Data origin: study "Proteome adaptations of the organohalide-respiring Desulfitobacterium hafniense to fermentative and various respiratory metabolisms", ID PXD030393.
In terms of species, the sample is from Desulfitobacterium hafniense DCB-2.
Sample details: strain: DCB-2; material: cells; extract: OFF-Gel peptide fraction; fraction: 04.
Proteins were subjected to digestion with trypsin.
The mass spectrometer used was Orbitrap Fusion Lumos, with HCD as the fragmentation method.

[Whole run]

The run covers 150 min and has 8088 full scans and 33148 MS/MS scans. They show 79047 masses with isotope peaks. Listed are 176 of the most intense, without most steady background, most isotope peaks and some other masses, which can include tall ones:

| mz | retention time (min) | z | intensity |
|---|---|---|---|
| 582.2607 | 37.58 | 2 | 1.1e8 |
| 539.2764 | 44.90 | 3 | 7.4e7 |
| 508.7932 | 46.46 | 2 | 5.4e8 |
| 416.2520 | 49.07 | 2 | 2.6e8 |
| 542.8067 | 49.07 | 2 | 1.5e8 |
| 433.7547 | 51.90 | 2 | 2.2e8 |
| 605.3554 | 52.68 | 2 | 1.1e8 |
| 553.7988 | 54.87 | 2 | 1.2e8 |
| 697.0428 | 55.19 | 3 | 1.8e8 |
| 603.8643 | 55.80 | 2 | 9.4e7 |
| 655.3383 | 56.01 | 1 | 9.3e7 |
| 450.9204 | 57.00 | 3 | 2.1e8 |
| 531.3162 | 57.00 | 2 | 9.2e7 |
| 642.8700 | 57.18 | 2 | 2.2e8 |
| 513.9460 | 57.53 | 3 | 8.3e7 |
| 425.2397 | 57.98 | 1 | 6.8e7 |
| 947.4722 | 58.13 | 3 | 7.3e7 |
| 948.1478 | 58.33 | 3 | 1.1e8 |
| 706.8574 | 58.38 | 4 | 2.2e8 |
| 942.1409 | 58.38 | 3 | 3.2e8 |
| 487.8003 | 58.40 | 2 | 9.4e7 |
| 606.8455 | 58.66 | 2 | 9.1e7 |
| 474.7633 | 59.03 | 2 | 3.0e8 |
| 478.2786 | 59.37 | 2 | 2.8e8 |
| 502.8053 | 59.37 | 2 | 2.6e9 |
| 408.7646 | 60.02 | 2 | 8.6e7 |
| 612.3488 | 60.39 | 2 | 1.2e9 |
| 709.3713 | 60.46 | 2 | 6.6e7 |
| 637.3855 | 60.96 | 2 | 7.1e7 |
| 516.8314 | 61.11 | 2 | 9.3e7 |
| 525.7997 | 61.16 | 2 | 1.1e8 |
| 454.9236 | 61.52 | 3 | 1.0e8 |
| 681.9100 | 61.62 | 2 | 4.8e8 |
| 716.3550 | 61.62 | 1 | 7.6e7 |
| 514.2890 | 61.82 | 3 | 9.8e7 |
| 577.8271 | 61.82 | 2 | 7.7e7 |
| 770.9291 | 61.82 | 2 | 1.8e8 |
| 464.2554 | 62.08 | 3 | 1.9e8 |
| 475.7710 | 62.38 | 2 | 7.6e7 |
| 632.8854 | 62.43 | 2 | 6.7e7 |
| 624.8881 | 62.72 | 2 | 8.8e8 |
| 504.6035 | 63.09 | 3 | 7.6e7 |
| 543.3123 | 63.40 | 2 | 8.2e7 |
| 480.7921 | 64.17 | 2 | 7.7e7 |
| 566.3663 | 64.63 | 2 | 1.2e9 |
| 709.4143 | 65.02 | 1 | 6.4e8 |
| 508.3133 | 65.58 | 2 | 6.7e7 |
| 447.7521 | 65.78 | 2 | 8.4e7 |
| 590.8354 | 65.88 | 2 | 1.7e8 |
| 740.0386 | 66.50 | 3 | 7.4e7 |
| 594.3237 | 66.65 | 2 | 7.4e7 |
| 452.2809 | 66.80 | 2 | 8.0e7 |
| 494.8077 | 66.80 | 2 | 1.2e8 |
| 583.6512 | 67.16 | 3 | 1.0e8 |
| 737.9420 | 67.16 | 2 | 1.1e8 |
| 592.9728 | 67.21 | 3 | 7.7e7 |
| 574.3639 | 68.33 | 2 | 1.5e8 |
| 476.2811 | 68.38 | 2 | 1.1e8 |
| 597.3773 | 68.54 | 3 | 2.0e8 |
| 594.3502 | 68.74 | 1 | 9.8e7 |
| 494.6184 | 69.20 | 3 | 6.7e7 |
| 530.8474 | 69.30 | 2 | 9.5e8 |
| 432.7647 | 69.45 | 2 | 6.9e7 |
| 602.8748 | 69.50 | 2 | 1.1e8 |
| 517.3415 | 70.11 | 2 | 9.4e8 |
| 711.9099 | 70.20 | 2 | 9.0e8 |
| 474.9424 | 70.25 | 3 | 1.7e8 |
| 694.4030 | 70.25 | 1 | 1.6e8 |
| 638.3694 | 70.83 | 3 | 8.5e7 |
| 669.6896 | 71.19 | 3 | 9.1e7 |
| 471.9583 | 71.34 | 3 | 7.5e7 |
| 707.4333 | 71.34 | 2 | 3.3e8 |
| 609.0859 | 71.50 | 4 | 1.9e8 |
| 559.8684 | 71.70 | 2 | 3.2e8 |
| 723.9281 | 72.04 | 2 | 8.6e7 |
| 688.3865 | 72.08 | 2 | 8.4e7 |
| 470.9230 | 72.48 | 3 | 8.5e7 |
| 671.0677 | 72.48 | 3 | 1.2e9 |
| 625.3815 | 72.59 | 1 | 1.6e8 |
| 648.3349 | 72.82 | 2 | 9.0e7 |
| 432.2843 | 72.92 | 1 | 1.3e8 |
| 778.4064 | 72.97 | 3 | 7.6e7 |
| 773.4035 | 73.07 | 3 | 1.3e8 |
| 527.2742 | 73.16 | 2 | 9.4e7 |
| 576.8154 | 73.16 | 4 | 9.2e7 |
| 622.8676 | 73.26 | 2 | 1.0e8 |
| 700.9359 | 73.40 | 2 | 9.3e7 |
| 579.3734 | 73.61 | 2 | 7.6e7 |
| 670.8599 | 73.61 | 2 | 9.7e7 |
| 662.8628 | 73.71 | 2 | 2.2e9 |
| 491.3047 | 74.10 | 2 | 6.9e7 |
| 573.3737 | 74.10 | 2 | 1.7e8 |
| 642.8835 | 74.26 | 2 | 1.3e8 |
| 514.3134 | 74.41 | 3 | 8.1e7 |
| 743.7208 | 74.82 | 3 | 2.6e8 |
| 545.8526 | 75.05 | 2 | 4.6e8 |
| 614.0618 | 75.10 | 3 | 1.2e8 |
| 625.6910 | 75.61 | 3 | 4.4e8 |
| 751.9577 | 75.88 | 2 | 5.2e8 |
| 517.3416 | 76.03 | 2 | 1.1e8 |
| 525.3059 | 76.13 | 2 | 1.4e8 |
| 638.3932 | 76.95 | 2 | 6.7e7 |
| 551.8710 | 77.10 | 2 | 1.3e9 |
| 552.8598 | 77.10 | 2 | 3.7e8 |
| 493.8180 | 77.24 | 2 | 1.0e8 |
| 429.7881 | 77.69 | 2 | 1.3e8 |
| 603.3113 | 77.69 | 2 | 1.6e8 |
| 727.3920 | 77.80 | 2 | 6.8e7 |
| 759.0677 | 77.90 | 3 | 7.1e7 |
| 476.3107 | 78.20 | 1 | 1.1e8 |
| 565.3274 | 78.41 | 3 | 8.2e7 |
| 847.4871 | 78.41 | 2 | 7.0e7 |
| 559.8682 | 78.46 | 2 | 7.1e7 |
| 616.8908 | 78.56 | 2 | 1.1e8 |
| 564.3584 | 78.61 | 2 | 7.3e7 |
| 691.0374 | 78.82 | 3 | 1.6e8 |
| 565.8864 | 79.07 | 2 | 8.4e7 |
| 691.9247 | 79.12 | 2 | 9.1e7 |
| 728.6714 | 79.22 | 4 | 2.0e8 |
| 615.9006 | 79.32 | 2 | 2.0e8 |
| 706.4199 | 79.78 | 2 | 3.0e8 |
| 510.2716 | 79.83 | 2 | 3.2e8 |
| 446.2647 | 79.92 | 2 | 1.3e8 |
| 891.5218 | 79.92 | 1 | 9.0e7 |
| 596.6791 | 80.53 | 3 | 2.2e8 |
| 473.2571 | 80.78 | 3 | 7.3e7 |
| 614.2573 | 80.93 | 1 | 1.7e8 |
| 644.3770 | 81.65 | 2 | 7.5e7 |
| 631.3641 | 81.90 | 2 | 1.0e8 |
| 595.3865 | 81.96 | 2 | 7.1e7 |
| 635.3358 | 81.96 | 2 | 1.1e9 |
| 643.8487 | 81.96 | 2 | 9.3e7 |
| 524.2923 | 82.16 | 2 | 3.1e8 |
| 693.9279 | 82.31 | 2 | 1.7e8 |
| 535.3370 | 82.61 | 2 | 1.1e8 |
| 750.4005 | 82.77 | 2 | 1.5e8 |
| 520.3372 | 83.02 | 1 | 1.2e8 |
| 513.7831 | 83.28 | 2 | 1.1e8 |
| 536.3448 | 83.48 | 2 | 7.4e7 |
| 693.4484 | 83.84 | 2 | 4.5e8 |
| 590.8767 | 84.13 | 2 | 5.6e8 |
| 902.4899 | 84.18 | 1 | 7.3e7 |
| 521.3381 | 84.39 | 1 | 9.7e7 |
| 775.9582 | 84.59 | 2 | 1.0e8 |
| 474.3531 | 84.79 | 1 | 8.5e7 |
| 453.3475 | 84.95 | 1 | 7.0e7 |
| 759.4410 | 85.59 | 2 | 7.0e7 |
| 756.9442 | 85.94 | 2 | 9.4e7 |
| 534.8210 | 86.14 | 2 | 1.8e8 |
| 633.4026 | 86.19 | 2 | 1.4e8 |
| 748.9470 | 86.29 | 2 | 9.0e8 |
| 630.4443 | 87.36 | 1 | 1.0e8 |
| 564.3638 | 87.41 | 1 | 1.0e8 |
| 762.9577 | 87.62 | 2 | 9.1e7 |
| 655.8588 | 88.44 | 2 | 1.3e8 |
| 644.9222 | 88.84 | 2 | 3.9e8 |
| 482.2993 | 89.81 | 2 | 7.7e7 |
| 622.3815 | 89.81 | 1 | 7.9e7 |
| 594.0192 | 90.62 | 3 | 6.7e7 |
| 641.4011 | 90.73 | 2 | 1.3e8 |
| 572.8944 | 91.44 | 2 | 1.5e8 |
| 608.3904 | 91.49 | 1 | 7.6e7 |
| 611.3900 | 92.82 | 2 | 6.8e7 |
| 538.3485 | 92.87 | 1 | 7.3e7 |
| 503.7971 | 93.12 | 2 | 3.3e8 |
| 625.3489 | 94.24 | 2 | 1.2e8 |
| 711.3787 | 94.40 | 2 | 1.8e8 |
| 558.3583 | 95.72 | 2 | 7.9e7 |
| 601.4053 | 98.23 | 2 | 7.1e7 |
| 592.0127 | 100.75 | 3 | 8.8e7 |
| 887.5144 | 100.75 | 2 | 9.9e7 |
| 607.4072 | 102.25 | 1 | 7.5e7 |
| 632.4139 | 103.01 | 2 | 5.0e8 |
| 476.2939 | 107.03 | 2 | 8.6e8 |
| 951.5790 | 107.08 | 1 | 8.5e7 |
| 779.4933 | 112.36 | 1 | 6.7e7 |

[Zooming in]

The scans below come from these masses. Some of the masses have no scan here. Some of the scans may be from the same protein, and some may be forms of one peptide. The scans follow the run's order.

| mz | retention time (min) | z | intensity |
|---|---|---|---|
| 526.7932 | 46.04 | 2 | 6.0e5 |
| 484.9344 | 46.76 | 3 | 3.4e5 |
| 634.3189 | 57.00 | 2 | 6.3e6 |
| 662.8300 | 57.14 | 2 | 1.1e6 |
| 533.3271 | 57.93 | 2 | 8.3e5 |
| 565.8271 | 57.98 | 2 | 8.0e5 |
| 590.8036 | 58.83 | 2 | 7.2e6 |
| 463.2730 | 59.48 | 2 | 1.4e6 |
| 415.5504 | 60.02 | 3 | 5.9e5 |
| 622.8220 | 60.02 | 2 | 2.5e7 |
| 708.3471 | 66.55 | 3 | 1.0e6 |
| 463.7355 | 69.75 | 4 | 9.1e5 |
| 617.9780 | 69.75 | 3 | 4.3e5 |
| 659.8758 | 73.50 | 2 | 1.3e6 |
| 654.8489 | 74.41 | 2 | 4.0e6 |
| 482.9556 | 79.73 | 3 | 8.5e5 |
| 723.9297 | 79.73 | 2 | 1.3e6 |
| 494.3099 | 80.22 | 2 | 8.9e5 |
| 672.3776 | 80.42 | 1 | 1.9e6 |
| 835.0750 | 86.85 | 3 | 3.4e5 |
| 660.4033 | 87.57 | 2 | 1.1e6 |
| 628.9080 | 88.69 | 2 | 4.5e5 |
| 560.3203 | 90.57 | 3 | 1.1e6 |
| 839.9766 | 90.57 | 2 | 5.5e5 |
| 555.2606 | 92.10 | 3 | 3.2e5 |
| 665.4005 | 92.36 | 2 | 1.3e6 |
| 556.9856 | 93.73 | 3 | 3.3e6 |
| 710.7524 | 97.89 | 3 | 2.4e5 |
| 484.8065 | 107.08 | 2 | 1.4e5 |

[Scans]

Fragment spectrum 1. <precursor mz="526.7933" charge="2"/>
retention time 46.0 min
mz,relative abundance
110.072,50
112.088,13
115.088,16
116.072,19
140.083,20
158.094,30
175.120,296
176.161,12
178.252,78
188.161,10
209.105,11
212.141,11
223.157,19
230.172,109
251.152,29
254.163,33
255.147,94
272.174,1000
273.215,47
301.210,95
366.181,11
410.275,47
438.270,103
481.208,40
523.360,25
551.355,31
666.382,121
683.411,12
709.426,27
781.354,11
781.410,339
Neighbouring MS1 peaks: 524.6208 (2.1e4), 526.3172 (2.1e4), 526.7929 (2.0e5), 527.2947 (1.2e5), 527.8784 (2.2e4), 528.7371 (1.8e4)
Interpretation: [TMT6plex]-AHLDDPR, probability 99%
Source protein: Hydrolase, TatD family (Dhaf_0068, B8FY32)
Annotated peaks:
175.12 y1
272.17 y2
301.21 b1
438.27 b2
551.36 b3
666.38 b4
781.41 b5
158.09 y1-NH3
254.16 y2-H2O
255.15 y2-NH3
273.22 a1
410.28 a2
523.36 a3
223.16 internal HL-CO
251.15 internal HL
366.18 internal HLD
481.21 internal HLDD
110.07 Imm-H
112.09 Imm-R-NH3
230.17 intact tag

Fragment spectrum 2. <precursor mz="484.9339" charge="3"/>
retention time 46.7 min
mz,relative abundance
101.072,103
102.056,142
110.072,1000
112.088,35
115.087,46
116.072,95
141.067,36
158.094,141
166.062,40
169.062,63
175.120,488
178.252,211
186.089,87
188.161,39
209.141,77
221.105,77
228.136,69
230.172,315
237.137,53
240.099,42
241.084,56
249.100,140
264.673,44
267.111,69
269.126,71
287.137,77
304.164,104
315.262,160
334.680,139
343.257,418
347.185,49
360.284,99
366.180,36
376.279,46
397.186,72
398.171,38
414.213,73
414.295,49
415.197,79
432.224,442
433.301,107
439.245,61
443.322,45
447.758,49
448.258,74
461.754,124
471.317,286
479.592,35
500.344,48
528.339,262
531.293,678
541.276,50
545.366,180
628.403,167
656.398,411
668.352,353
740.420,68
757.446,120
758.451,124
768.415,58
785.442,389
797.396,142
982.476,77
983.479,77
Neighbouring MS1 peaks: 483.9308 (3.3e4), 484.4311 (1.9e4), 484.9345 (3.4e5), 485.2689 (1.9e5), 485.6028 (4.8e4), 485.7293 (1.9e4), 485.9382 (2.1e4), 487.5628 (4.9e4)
Interpretation: [TMT6plex]-LQGQEHVQER, probability 99%
Source protein: Cobalamin (Vitamin B12) biosynthesis CbiG protein (Dhaf_1299, B8G237)
Annotated peaks:
175.12 y1
304.16 y2
432.22 y3
531.29 y4
668.35 y5
334.68 y5++
797.40 y6
982.48 y8
343.26 b1
471.32 b2
528.34 b3
656.40 b4
785.44 b5
461.75 b6++
158.09 y1-NH3
287.14 y2-NH3
414.21 y3-H2O
415.20 y3-NH3
768.42 b5-NH3
315.26 a1
443.32 a2
500.34 a3
628.40 a4
757.45 a5
186.09 internal QG
209.14 internal HV-CO
228.14 internal VQ
237.14 internal HV
249.10 internal EH-H2O
267.11 internal EH
366.18 internal EHV
101.07 Imm-Q
102.06 Imm-E
110.07 Imm-H
112.09 Imm-R-NH3
230.17 intact tag
983.48 y8 isotope

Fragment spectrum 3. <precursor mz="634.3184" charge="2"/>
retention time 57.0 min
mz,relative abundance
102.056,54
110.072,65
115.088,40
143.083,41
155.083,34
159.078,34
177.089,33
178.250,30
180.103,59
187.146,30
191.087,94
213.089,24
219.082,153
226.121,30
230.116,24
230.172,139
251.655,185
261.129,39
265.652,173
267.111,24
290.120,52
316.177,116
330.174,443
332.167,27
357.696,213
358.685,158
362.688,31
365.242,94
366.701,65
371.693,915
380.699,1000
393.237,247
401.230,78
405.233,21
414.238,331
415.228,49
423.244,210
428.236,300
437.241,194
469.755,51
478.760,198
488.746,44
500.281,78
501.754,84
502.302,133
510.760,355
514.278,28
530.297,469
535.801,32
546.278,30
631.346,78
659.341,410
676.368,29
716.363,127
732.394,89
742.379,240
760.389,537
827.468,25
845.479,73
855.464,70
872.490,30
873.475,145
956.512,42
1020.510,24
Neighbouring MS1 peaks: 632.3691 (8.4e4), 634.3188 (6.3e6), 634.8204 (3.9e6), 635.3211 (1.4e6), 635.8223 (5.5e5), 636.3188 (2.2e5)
Interpretation: [TMT6plex]-YHETIM[Oxidation]AAS, probability 99%
Source protein: Hydrogenase (NiFe) small subunit HydA (Dhaf_2743, B8FWF7)
Annotated peaks:
177.09 y2
393.24 b1
530.30 b2
659.34 b3
760.39 b4
380.70 b4++
873.48 b5
437.24 b5++
1020.51 b6
510.76 b6++
546.28 b7++
159.08 y2-H2O
230.12 y3-H2O
742.38 b4-H2O
371.69 b4-H2O++
855.46 b5-H2O
428.24 b5-H2O++
956.51 b6-CH4SO
501.75 b6-H2O++
365.24 a1
502.30 a2
631.35 a3
732.39 a4
845.48 a5
115.09 internal AA-CO
143.08 internal AA
191.09 internal M[Oxidation]A-CO
219.08 internal M[Oxidation]A
261.13 internal IM[Oxidation]
267.11 internal HE
290.12 internal M[Oxidation]AA
332.17 internal IM[Oxidation]A
102.06 Imm-E
110.07 Imm-H
230.17 intact tag

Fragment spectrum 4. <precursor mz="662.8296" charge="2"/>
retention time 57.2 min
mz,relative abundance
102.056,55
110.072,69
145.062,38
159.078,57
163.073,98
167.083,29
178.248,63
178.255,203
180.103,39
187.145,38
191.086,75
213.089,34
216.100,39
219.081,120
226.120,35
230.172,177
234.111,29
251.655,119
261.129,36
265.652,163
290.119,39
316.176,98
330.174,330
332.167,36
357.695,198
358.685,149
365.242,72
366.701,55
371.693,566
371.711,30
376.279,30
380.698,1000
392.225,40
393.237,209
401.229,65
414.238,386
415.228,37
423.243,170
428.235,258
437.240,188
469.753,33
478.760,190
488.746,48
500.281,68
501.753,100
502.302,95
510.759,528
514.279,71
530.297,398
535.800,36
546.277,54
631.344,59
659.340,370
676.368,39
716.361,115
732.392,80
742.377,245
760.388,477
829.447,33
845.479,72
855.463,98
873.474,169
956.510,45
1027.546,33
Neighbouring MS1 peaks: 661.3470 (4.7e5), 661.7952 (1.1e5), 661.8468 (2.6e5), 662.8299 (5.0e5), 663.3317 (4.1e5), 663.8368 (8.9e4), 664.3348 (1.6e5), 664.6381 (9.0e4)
Compared with scan 3, the neutral mass is about 57.02 Da heavier. Shared peaks include scan 3's b1, b2, b3, b4, b5, b5++, b6++ and b7++. Moved by the same mass: that scan's y2 to 234.11 (y3 here).
Interpretation: [TMT6plex]-YHETIM[Oxidation]AASG, probability 99%
Source protein: Hydrogenase (NiFe) small subunit HydA (Dhaf_2743, B8FWF7)
Annotated peaks:
163.07 y2
234.11 y3
393.24 b1
530.30 b2
659.34 b3
760.39 b4
873.47 b5
437.24 b5++
510.76 b6++
546.28 b7++
145.06 y2-H2O
216.10 y3-H2O
742.38 b4-H2O
855.46 b5-H2O
428.24 b5-H2O++
956.51 b6-CH4SO
501.75 b6-H2O++
1027.55 b7-CH4SO
365.24 a1
502.30 a2
631.34 a3
732.39 a4
845.48 a5
159.08 internal AS
191.09 internal M[Oxidation]A-CO
219.08 internal M[Oxidation]A
261.13 internal IM[Oxidation]
290.12 internal M[Oxidation]AA
332.17 internal IM[Oxidation]A
102.06 Imm-E
110.07 Imm-H
230.17 intact tag

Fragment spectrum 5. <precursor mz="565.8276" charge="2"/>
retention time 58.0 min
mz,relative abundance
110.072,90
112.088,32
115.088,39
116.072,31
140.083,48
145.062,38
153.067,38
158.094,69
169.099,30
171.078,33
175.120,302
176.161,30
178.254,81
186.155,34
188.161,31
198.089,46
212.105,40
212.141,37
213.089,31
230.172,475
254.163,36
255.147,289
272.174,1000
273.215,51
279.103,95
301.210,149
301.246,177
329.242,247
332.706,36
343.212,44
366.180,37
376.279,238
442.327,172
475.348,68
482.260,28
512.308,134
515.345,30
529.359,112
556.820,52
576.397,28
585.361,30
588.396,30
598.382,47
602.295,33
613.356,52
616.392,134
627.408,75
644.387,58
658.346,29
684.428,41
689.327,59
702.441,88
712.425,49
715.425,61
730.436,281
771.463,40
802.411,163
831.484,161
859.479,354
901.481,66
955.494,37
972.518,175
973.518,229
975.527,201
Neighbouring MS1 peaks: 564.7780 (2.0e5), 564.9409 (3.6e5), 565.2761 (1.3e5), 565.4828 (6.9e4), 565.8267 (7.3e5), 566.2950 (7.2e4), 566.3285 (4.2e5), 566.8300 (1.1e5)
Interpretation: [TMT6plex]-VLSSNEPR, probability 99%
Source protein: ATP-dependent endonuclease of the OLD family-like protein (Dhaf_4449, B8FVQ2)
Annotated peaks:
175.12 y1
272.17 y2
602.30 y5
689.33 y6
802.41 y7
329.24 b1
442.33 b2
529.36 b3
616.39 b4
730.44 b5
859.48 b6
158.09 y1-NH3
254.16 y2-H2O
255.15 y2-NH3
598.38 b4-H2O
712.43 b5-H2O
301.25 a1
588.40 a4
702.44 a5
831.48 a6
556.82 prec-H2O++
112.09 Imm-R-NH3
230.17 intact tag

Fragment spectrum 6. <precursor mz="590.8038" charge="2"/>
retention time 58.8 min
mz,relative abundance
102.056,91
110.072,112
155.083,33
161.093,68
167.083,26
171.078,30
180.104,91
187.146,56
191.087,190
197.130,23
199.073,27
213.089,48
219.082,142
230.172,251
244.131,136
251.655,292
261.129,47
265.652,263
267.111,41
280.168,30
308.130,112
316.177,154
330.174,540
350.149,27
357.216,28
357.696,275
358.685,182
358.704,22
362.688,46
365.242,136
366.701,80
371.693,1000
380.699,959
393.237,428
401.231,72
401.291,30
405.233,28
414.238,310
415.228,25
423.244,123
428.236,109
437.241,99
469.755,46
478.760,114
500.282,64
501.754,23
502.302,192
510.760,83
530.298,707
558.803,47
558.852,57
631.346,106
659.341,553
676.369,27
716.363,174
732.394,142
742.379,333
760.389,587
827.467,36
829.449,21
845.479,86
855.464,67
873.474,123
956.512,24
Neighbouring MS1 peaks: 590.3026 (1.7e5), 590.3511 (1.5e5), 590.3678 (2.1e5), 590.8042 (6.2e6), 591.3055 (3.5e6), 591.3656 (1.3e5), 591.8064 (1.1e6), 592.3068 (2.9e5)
Compared with scan 3, this peptide measures about 87.03 Da lighter. The peaks in common include that scan's b1, b2, b3, b4, b4++, b5, b5++ and b6++.
Interpretation: [TMT6plex]-YHETIM[Oxidation]AA, probability 99%
Source protein: Hydrogenase (NiFe) small subunit HydA (Dhaf_2743, B8FWF7)
Annotated peaks:
161.09 y2
308.13 y3
393.24 b1
530.30 b2
659.34 b3
760.39 b4
380.70 b4++
873.47 b5
437.24 b5++
510.76 b6++
244.13 y3-CH4SO
357.22 y4-CH4SO
742.38 b4-H2O
371.69 b4-H2O++
855.46 b5-H2O
428.24 b5-H2O++
956.51 b6-CH4SO
501.75 b6-H2O++
365.24 a1
502.30 a2
631.35 a3
732.39 a4
845.48 a5
558.80 prec-CH4SO++
191.09 internal M[Oxidation]A-CO
219.08 internal M[Oxidation]A
261.13 internal IM[Oxidation]
267.11 internal HE
102.06 Imm-E
110.07 Imm-H
230.17 intact tag

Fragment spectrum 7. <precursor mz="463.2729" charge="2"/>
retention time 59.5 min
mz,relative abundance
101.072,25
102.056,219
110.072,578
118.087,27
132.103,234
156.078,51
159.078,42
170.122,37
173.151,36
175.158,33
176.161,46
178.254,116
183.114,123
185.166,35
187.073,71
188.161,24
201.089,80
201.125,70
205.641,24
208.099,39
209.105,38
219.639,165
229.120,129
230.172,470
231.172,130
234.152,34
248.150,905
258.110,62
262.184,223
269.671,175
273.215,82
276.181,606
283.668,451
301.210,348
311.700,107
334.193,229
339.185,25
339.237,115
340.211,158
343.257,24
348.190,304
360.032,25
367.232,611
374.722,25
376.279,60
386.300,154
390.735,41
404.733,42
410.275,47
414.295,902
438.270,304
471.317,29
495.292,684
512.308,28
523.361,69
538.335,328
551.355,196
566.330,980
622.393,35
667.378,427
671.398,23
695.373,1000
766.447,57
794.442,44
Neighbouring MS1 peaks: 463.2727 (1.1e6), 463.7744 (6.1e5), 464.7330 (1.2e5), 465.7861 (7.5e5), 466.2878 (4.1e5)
Interpretation: [TMT6plex]-AIHAGEV, probability 95%
Source protein: 1-(5-phosphoribosyl)-5-amino-4-imidazole-carboxylate (AIR) carboxylase (Dhaf_2912, B8FYL2)
Annotated peaks:
118.09 y1
301.21 b1
414.30 b2
551.36 b3
622.39 b4
311.70 b4++
340.21 b5++
404.73 b6++
229.12 y2-H2O
273.22 a1
386.30 a2
523.36 a3
258.11 internal AGE
102.06 Imm-E
110.07 Imm-H
230.17 intact tag

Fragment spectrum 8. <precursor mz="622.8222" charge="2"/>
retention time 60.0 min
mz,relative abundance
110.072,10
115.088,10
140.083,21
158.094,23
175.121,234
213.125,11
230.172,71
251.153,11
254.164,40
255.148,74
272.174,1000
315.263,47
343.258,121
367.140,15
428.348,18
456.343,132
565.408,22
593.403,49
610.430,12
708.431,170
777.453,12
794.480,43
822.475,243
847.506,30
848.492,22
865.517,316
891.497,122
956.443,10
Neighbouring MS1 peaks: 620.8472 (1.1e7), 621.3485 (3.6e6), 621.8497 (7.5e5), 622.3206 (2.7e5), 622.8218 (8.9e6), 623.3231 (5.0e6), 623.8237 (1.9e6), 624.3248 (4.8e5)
Interpretation: [TMT6plex]-LLHDNC[Trioxidation]PR, probability 90%
Source protein: Hydrogenase (NiFe) small subunit HydA (Dhaf_2743, B8FWF7)
Annotated peaks:
175.12 y1
272.17 y2
343.26 b1
456.34 b2
593.40 b3
708.43 b4
822.48 b5
158.09 y1-NH3
254.16 y2-H2O
255.15 y2-NH3
956.44 b6-NH3
315.26 a1
428.35 a2
565.41 a3
794.48 a5
251.15 internal LH
367.14 internal HDN
110.07 Imm-H
230.17 intact tag

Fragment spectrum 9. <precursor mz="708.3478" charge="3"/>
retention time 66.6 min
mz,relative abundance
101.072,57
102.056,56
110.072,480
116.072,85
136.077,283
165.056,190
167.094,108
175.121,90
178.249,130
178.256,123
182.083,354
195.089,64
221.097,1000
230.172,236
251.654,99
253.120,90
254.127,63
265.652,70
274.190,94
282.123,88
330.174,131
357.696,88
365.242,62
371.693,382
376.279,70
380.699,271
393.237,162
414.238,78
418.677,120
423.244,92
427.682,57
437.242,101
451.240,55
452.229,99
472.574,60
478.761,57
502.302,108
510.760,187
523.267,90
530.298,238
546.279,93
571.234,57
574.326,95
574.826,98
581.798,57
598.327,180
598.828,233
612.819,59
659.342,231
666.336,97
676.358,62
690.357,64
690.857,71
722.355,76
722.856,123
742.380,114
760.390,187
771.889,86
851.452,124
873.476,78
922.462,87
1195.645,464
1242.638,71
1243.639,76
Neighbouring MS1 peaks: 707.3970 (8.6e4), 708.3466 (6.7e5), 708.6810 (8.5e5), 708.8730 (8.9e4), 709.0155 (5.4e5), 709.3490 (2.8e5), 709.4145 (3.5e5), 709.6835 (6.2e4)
Compared with scan 4, this peptide measures about 798.38 Da heavier. The peaks in common include that scan's b1, b2, b3, b4, b5, b5++, b6++ and b7++.
Interpretation: [TMT6plex]-YHETIM[Oxidation]AASGHVAEQAY, probability 99%
Source protein: Hydrogenase (NiFe) small subunit HydA (Dhaf_2743, B8FWF7)
Annotated peaks:
182.08 y1
253.12 y2
393.24 b1
530.30 b2
265.65 b2++
659.34 b3
330.17 b3++
760.39 b4
380.70 b4++
873.48 b5
437.24 b5++
510.76 b6++
546.28 b7++
581.80 b8++
722.36 b11++
771.89 b12++
742.38 b4-H2O
371.69 b4-H2O++
1242.64 b10-CH4SO
365.24 a1
502.30 a2
167.09 internal GH-CO
195.09 internal GH
282.12 internal SGH
101.07 Imm-Q
102.06 Imm-E
110.07 Imm-H
136.08 Imm-Y
230.17 intact tag
722.86 b11++ isotope
1243.64 b10-CH4SO isotope

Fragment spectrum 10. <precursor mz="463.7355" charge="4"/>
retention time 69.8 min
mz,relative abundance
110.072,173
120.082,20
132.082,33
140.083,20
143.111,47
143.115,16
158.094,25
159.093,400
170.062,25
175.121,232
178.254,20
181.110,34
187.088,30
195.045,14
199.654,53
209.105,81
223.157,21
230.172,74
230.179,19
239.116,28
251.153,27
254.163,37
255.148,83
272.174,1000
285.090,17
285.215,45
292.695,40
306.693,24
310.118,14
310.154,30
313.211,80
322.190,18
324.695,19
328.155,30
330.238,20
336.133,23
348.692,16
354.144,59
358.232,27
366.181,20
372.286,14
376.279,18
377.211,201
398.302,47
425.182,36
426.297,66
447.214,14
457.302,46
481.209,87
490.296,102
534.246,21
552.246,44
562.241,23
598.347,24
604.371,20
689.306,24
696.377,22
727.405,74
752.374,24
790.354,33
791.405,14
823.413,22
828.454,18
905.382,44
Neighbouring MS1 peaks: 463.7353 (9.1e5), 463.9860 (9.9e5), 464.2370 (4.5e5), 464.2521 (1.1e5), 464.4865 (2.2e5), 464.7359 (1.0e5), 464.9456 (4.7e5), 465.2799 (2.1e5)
Interpretation: [TMT6plex]-M[Oxidation]IWDTHAHLDDPR, probability 99%
Source protein: Hydrolase, TatD family (Dhaf_0068, B8FY32)
Annotated peaks:
175.12 y1
272.17 y2
752.37 y6
823.41 y7
377.21 b1
490.30 b2
791.41 b4
158.09 y1-NH3
254.16 y2-H2O
255.15 y2-NH3
426.30 b2-CH4SO
727.41 b4-CH4SO
828.45 b5-CH4SO
181.11 internal HA-CO
209.11 internal HA
223.16 internal HL-CO
239.12 internal TH
251.15 internal HL
310.15 internal THA
322.19 internal AHL
336.13 internal DTH-H2O
354.14 internal DTH
366.18 internal HLD
425.18 internal DTHA
447.21 internal THAH
481.21 internal HLDD
110.07 Imm-H
159.09 Imm-W
230.17 intact tag

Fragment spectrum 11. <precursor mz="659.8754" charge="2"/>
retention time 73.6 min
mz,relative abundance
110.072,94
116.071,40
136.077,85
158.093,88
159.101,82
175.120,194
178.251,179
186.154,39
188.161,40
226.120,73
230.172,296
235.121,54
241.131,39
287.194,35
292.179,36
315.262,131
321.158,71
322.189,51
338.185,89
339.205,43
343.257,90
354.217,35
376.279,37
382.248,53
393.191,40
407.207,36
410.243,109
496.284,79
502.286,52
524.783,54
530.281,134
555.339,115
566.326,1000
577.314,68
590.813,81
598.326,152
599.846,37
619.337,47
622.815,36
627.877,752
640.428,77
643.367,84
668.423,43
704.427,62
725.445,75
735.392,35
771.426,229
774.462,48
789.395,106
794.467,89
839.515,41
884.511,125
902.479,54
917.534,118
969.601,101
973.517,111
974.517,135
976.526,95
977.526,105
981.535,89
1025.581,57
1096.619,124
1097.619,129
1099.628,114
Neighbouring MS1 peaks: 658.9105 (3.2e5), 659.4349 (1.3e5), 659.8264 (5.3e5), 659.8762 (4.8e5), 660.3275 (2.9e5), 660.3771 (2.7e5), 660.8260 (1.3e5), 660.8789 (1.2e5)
Interpretation: [TMT6plex]-GENIQLIM[Oxidation]R, probability 70%; alternatively another sequence or form, probability 30%
Source protein: HAD-superfamily hydrolase, subfamily IA, variant 1 (Dhaf_1082, B8FZR8), if the peptide is right
Annotated peaks:
175.12 y1
287.19 b1
530.28 b3
643.37 b4
771.43 b5
884.51 b6
158.09 y1-NH3
839.52 y7-CH4SO
502.29 a3
627.88 prec-CH4SO++
230.17 intact tag

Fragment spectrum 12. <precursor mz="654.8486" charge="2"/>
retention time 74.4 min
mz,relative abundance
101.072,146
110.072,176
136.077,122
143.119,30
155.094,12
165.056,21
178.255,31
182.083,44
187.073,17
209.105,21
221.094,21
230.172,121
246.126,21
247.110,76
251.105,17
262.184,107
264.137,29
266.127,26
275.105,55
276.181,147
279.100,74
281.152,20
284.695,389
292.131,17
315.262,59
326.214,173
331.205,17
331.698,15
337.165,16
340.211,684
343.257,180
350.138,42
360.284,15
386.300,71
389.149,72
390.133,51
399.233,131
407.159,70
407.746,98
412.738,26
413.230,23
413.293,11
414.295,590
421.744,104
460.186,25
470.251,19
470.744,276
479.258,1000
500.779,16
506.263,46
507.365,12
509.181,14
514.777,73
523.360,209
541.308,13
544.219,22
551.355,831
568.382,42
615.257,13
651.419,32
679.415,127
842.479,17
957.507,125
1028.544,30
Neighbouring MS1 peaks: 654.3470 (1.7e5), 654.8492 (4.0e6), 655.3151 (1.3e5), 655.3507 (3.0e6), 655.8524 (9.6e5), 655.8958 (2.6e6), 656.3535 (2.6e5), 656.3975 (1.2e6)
Interpretation: [TMT6plex]-LAHQYDAVY, probability 99%
Source protein: Hydrolase, TatD family (Dhaf_0068, B8FY32)
Annotated peaks:
182.08 y1
281.15 y2
343.26 b1
414.30 b2
551.36 b3
679.42 b4
340.21 b4++
842.48 b5
421.74 b5++
957.51 b6
479.26 b6++
1028.54 b7
514.78 b7++
331.21 b4-H2O++
331.70 b4-NH3++
412.74 b5-H2O++
413.23 b5-NH3++
470.25 b6-H2O++
470.74 b6-NH3++
506.26 b7-NH3++
315.26 a1
386.30 a2
523.36 a3
651.42 a4
187.07 internal DA
209.11 internal AH
251.11 internal YD-CO
264.14 internal QY-CO
266.13 internal HQ
279.10 internal YD
292.13 internal QY
337.17 internal AHQ
350.14 internal YDA
407.16 internal QYD
544.22 internal HQYD
101.07 Imm-Q
110.07 Imm-H
136.08 Imm-Y
230.17 intact tag

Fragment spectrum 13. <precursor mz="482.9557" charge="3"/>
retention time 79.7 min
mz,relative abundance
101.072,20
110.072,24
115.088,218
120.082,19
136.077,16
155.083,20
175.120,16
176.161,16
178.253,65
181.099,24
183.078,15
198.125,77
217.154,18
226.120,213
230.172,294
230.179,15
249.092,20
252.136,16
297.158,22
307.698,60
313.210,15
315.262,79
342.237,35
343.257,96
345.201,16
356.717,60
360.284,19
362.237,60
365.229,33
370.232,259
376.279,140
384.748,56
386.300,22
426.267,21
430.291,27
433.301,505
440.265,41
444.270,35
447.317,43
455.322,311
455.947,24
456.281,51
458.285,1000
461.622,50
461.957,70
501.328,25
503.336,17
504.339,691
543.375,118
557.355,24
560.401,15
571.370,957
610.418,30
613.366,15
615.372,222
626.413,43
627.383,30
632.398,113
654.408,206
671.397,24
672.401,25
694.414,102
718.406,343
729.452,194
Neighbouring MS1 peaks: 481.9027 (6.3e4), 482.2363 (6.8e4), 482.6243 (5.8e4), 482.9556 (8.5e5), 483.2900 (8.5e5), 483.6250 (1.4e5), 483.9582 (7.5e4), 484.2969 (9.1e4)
Interpretation: [TMT6plex]-IDLM[Oxidation]PQAGK[TMT6plex], probability 99%
Source protein: ATP-dependent endonuclease of the OLD family-like protein (Dhaf_4449, B8FVQ2)
Annotated peaks:
376.28 y1
433.30 y2
217.15 y2++
504.34 y3
632.40 y4
729.45 y5
365.23 y5++
343.26 b1
458.29 b2
571.37 b3
718.41 b4
615.37 y4-NH3
356.72 y5-NH3++
654.41 b4-CH4SO
315.26 a1
430.29 a2
543.38 a3
461.62 prec-CH4SO+++
198.13 internal PQ-CO
226.12 internal PQ
297.16 internal PQA
101.07 Imm-Q
230.17 intact tag
461.96 prec-CH4SO+++ isotope

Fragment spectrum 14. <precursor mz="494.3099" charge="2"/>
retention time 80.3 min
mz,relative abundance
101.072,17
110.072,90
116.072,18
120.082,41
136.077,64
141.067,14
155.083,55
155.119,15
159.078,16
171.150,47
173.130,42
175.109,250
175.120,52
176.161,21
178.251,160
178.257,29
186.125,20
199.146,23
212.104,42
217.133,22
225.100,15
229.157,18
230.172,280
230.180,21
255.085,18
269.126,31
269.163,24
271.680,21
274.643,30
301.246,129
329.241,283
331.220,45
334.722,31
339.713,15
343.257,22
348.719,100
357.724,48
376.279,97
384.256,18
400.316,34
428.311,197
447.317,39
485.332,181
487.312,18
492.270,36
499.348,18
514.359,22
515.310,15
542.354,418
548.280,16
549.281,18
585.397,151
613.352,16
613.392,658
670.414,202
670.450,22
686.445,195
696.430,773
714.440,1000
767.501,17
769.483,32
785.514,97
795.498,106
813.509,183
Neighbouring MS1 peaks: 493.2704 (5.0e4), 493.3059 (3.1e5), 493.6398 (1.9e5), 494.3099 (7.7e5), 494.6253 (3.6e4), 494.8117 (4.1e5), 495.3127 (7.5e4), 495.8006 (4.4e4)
Interpretation: [TMT6plex]-VVGGATVVG, probability 99%
Source protein: Hydrogenase (NiFe) small subunit HydA (Dhaf_2743, B8FWF7)
Annotated peaks:
175.11 y2
329.24 b1
428.31 b2
485.33 b3
542.35 b4
613.39 b5
714.44 b6
813.51 b7
696.43 b6-H2O
795.50 b7-H2O
301.25 a1
400.32 a2
514.36 a4
585.40 a5
686.45 a6
785.51 a7
171.15 internal VV-CO
199.15 internal VV
230.17 intact tag

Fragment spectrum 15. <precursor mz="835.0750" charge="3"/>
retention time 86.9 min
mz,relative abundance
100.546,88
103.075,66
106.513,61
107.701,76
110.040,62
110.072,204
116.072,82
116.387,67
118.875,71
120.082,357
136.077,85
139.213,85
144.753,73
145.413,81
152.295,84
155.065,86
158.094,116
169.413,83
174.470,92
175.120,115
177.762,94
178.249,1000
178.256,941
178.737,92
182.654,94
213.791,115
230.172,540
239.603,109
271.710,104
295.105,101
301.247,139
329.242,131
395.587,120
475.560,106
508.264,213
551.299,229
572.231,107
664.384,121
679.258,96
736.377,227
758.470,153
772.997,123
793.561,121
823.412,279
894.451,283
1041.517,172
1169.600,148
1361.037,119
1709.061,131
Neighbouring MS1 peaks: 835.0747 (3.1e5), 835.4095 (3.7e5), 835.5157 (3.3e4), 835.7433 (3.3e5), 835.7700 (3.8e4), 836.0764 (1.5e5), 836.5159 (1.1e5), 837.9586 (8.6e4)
Interpretation: [TMT6plex]-YDLDSAFTQGNNM[Oxidation]HLGGYVR, probability 90%
Source protein: Peptidase M24 (Dhaf_1858, B8FQK9)
Annotated peaks:
175.12 y1
551.30 y5
664.38 y6
508.26 b2
736.38 b4
823.41 b5
894.45 b6
1041.52 b7
158.09 y1-NH3
110.07 Imm-H
120.08 Imm-F
136.08 Imm-Y
230.17 intact tag

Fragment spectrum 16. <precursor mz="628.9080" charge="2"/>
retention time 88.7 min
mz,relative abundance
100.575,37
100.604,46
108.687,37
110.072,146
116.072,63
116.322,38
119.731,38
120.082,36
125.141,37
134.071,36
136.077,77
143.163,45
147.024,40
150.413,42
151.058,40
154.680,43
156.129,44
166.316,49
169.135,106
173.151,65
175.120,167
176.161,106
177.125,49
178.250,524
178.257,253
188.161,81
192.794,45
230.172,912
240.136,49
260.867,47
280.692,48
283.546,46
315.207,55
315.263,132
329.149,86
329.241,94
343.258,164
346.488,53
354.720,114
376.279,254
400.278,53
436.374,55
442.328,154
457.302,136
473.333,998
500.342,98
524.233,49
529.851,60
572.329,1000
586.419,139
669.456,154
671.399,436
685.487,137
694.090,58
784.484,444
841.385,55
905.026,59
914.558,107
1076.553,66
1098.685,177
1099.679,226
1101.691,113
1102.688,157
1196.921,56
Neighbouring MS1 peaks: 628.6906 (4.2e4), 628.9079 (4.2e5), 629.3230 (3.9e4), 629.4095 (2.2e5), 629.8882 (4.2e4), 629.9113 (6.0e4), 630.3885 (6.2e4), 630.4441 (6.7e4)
Interpretation: [TMT6plex]-LNDVLPK[TMT6plex], probability 90%
Source protein: Cobalamin (Vitamin B12) biosynthesis CbiG protein (Dhaf_1299, B8G237)
Annotated peaks:
376.28 y1
473.33 y2
586.42 y3
685.49 y4
914.56 y6
343.26 b1
457.30 b2
572.33 b3
671.40 b4
784.48 b5
315.26 a1
329.15 internal NDV
230.17 intact tag

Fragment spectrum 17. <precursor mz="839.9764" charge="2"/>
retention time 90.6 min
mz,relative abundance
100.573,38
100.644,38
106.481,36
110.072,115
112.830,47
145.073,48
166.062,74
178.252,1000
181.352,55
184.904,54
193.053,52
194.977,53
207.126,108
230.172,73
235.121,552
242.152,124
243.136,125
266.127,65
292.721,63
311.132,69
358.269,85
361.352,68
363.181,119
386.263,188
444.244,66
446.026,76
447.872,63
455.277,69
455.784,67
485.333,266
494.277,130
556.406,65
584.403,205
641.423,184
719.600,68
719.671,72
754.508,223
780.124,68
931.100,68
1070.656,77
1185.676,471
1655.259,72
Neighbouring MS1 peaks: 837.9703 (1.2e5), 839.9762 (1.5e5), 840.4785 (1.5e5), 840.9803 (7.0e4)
Interpretation: [TMT6plex]-GVVVGLSSAADPHQL, probability 99%
Source protein: Uncharacterized protein (Dhaf_4042, B8FT36)
Annotated peaks:
494.28 y4
386.26 b2
485.33 b3
584.40 b4
641.42 b5
754.51 b6
1070.66 b10
1185.68 b11
242.15 y2-H2O
243.14 y2-NH3
358.27 a2
556.41 a4
363.18 internal PHQ
110.07 Imm-H
230.17 intact tag

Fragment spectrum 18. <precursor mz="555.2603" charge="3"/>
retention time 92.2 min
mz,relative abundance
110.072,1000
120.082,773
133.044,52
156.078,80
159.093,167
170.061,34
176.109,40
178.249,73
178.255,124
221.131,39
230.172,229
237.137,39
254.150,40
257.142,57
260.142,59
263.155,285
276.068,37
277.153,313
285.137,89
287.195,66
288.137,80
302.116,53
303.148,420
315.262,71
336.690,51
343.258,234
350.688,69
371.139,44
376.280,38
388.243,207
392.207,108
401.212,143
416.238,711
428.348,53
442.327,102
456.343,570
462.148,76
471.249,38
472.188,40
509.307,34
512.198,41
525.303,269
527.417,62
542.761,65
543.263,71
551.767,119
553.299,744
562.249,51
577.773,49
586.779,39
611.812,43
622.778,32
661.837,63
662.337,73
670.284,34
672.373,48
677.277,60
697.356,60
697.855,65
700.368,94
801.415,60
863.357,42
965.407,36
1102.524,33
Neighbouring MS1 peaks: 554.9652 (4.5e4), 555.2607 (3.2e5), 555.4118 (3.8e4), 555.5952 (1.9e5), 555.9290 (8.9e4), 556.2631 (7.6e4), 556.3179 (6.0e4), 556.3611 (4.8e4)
Interpretation: [TMT6plex]-GEHFTWDC[Carbamidomethyl]VHF, probability 99%
Source protein: Probable butyrate:acetyl-CoA coenzyme A-transferase (Dhaf_4529, B8FWN2)
Annotated peaks:
303.15 y2
562.25 y4
677.28 y5
863.36 y6
287.20 b1
416.24 b2
553.30 b3
277.15 b3++
700.37 b4
350.69 b4++
801.42 b5
401.21 b5++
1102.52 b7
551.77 b7++
285.14 y2-H2O
392.21 b5-H2O++
542.76 b7-H2O++
622.78 b8-H2O++
388.24 a2
525.30 a3
672.37 a4
237.14 internal VH
260.14 internal TW-CO
276.07 internal DC[Carbamidomethyl]
288.14 internal TW
302.12 internal WD
462.15 internal WDC[Carbamidomethyl]
512.20 internal DC[Carbamidomethyl]VH
110.07 Imm-H
120.08 Imm-F
133.04 Imm-C(cam)
159.09 Imm-W
230.17 intact tag
543.26 b7-H2O++ isotope

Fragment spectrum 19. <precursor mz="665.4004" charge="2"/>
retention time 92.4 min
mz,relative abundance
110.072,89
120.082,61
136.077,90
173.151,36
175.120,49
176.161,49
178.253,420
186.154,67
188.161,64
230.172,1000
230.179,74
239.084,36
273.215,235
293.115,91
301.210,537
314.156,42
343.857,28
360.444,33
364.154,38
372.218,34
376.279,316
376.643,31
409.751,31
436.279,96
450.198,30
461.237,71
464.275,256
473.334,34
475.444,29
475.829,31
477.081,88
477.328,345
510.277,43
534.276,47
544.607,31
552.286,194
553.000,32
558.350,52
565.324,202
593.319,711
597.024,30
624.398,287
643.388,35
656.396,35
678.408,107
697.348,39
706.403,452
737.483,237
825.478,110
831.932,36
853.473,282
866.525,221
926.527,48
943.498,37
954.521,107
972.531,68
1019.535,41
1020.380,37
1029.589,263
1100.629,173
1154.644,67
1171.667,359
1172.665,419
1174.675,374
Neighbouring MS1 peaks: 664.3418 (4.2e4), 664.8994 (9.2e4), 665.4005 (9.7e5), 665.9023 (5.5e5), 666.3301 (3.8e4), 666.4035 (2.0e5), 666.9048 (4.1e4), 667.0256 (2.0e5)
Interpretation: [TMT6plex]-AYELFTK[TMT6plex], probability 99%
Source protein: ATP-dependent endonuclease of the OLD family-like protein (Dhaf_4449, B8FVQ2)
Annotated peaks:
376.28 y1
477.33 y2
624.40 y3
737.48 y4
866.53 y5
1029.59 y6
301.21 b1
464.28 b2
593.32 b3
706.40 b4
853.47 b5
954.52 b6
273.22 a1
436.28 a2
565.32 a3
678.41 a4
825.48 a5
926.53 a6
656.40 prec-H2O++
293.12 internal YE
120.08 Imm-F
136.08 Imm-Y
230.17 intact tag

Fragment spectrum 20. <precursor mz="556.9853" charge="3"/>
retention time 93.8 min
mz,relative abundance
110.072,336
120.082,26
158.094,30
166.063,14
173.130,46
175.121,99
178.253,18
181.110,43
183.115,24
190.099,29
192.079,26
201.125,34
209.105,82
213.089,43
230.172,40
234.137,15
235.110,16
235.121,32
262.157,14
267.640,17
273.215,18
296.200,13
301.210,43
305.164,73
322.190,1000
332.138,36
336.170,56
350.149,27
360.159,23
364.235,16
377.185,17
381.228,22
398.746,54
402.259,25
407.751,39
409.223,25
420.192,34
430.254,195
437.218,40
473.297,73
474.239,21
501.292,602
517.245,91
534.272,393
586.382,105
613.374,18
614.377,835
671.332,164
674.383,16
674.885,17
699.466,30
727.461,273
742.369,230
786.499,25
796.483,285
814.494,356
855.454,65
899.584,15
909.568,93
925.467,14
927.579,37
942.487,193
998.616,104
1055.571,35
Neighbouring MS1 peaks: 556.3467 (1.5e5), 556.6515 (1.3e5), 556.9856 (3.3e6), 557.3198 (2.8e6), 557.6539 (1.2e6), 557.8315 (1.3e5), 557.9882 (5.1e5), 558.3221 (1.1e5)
Interpretation: [TMT6plex]-AEALISIAHPDFR, probability 99%
Source protein: Probable butyrate:acetyl-CoA coenzyme A-transferase (Dhaf_2858, B8FXG2)
Annotated peaks:
175.12 y1
322.19 y2
437.22 y3
534.27 y4
267.64 y4++
671.33 y5
336.17 y5++
742.37 y6
855.45 y7
942.49 y8
1055.57 y9
301.21 b1
430.25 b2
501.29 b3
614.38 b4
727.46 b5
814.49 b6
927.58 b7
998.62 b8
674.38 b11++
158.09 y1-NH3
305.16 y2-NH3
420.19 y3-NH3
517.25 y4-NH3
925.47 y8-NH3
796.48 b6-H2O
909.57 b7-H2O
273.22 a1
402.26 a2
473.30 a3
586.38 a4
699.47 a5
786.50 a6
899.58 a7
173.13 internal IS-CO
181.11 internal AH-CO
183.12 internal IS-H2O
201.13 internal IS
209.11 internal AH
213.09 internal PD
235.12 internal HP
350.15 internal HPD
360.16 internal PDF
409.22 internal SIAH
110.07 Imm-H
120.08 Imm-F
230.17 intact tag
674.89 b11++ isotope

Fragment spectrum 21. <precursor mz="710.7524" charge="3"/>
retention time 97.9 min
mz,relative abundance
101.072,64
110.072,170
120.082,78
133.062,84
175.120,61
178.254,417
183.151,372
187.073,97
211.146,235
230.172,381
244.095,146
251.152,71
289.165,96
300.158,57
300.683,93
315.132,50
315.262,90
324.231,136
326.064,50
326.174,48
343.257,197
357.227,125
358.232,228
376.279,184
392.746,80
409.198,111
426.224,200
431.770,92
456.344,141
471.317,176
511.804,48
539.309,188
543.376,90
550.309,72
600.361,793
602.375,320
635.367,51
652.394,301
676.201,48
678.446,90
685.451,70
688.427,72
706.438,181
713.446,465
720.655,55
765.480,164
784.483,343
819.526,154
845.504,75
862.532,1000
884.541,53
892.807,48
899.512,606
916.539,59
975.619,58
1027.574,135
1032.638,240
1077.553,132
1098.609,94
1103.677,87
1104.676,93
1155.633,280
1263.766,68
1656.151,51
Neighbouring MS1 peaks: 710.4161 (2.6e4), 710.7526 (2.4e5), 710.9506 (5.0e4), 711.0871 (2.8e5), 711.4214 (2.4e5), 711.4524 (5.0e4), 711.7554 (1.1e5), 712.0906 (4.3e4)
Interpretation: [TMT6plex]-QIELADQAGLPIIIHNR, probability 99%
Source protein: Hydrolase, TatD family (Dhaf_0068, B8FY32)
Annotated peaks:
175.12 y1
289.17 y2
426.22 y3
539.31 y4
652.39 y5
765.48 y6
862.53 y7
431.77 y7++
975.62 y8
1032.64 y9
1103.68 y10
358.23 b1
471.32 b2
600.36 b3
713.45 b4
784.48 b5
899.51 b6
1027.57 b7
1098.61 b8
1155.63 b9
409.20 y3-NH3
635.37 y5-NH3
845.50 y7-NH3
685.45 a4
183.15 internal LP-CO
187.07 internal AD
211.15 internal LP
244.10 internal DQ
251.15 internal IH
300.16 internal LAD
315.13 internal ADQ
324.23 internal LPI
101.07 Imm-Q
110.07 Imm-H
230.17 intact tag
1104.68 y10 isotope

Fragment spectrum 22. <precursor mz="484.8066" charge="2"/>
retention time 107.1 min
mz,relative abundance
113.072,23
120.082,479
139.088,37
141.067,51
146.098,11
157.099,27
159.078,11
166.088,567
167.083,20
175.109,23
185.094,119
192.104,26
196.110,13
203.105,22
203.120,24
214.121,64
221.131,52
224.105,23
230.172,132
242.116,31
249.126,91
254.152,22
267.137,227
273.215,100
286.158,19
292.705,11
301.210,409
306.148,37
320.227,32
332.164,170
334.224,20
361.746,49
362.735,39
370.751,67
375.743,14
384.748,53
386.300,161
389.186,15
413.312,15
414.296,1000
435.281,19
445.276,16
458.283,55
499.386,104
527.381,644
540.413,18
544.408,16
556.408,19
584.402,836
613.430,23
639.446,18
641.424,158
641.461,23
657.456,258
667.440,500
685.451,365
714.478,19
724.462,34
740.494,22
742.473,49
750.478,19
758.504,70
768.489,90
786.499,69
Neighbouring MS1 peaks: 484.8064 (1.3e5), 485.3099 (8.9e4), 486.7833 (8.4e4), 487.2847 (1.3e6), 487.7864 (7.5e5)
Interpretation: unidentified

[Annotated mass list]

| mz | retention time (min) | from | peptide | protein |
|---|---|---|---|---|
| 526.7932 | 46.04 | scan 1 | [TMT6plex]-AHLDDPR | Hydrolase, TatD family (B8FY32) |
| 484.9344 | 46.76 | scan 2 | [TMT6plex]-LQGQEHVQER | Cobalamin (Vitamin B12) biosynthesis CbiG protein (B8G237) |
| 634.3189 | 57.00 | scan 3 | [TMT6plex]-YHETIM[Oxidation]AAS | Hydrogenase (NiFe) small subunit HydA (B8FWF7) |
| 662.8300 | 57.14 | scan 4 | [TMT6plex]-YHETIM[Oxidation]AASG | Hydrogenase (NiFe) small subunit HydA (B8FWF7) |
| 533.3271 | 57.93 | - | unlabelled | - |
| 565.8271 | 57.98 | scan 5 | [TMT6plex]-VLSSNEPR | ATP-dependent endonuclease of the OLD family-like protein (B8FVQ2) |
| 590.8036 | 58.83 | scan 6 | [TMT6plex]-YHETIM[Oxidation]AA | Hydrogenase (NiFe) small subunit HydA (B8FWF7) |
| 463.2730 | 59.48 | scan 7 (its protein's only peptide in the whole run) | [TMT6plex]-AIHAGEV | 1-(5-phosphoribosyl)-5-amino-4-imidazole-carboxylate (AIR) carboxylase (B8FYL2) (rests on one peptide) |
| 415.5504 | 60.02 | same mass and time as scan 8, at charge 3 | [TMT6plex]-LLHDNC[Trioxidation]PR | Hydrogenase (NiFe) small subunit HydA (B8FWF7) |
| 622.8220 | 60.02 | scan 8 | [TMT6plex]-LLHDNC[Trioxidation]PR | Hydrogenase (NiFe) small subunit HydA (B8FWF7) |
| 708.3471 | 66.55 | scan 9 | [TMT6plex]-YHETIM[Oxidation]AASGHVAEQAY | Hydrogenase (NiFe) small subunit HydA (B8FWF7) |
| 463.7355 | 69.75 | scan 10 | [TMT6plex]-M[Oxidation]IWDTHAHLDDPR | Hydrolase, TatD family (B8FY32) |
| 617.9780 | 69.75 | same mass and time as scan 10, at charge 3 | [TMT6plex]-M[Oxidation]IWDTHAHLDDPR | Hydrolase, TatD family (B8FY32) |
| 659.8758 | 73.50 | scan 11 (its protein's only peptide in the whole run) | [TMT6plex]-GENIQLIM[Oxidation]R (uncertain) | HAD-superfamily hydrolase, subfamily IA, variant 1 (B8FZR8), if the peptide is right (rests on one peptide) |
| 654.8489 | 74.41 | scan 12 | [TMT6plex]-LAHQYDAVY | Hydrolase, TatD family (B8FY32) |
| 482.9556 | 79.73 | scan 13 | [TMT6plex]-IDLM[Oxidation]PQAGK[TMT6plex] | ATP-dependent endonuclease of the OLD family-like protein (B8FVQ2) |
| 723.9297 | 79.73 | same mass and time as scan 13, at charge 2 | [TMT6plex]-IDLM[Oxidation]PQAGK[TMT6plex] | ATP-dependent endonuclease of the OLD family-like protein (B8FVQ2) |
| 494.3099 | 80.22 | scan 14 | [TMT6plex]-VVGGATVVG | Hydrogenase (NiFe) small subunit HydA (B8FWF7) |
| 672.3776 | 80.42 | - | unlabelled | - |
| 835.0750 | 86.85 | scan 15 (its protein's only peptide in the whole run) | [TMT6plex]-YDLDSAFTQGNNM[Oxidation]HLGGYVR | Peptidase M24 (B8FQK9) (rests on one peptide) |
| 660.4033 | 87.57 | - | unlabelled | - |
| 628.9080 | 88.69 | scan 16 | [TMT6plex]-LNDVLPK[TMT6plex] | Cobalamin (Vitamin B12) biosynthesis CbiG protein (B8G237) |
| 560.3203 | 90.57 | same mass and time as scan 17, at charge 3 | [TMT6plex]-GVVVGLSSAADPHQL | Uncharacterized protein (B8FT36) |
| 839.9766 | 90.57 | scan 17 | [TMT6plex]-GVVVGLSSAADPHQL | Uncharacterized protein (B8FT36) |
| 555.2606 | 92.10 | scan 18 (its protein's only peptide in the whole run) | [TMT6plex]-GEHFTWDC[Carbamidomethyl]VHF | Probable butyrate:acetyl-CoA coenzyme A-transferase (B8FWN2) (rests on one peptide) |
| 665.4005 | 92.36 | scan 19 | [TMT6plex]-AYELFTK[TMT6plex] | ATP-dependent endonuclease of the OLD family-like protein (B8FVQ2) |
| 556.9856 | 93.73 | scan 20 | [TMT6plex]-AEALISIAHPDFR | Probable butyrate:acetyl-CoA coenzyme A-transferase (B8FXG2) |
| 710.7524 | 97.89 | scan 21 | [TMT6plex]-QIELADQAGLPIIIHNR | Hydrolase, TatD family (B8FY32) |
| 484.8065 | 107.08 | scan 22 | unlabelled | - |

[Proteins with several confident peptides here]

- Scans 1, 10, 12 and 21: 4 peptides of Hydrolase, TatD family (Dhaf_0068, B8FY32). These scans cover residues 1-13, 49-57 and 114-130 of its 253 residues.
- Scans 2 and 16: 2 peptides of Cobalamin (Vitamin B12) biosynthesis CbiG protein (Dhaf_1299, B8G237). These scans cover residues 37-46 and 64-70 of its 379 residues.
- Scans 3, 4, 6, 8, 9 and 14: 6 peptides of Hydrogenase (NiFe) small subunit HydA (Dhaf_2743, B8FWF7). These scans cover residues 86-102, 228-235 and 329-337 of its 362 residues.
- Scans 5, 13 and 19: 3 peptides of ATP-dependent endonuclease of the OLD family-like protein (Dhaf_4449, B8FVQ2). These scans cover residues 43-49, 221-229 and 285-292 of its 564 residues.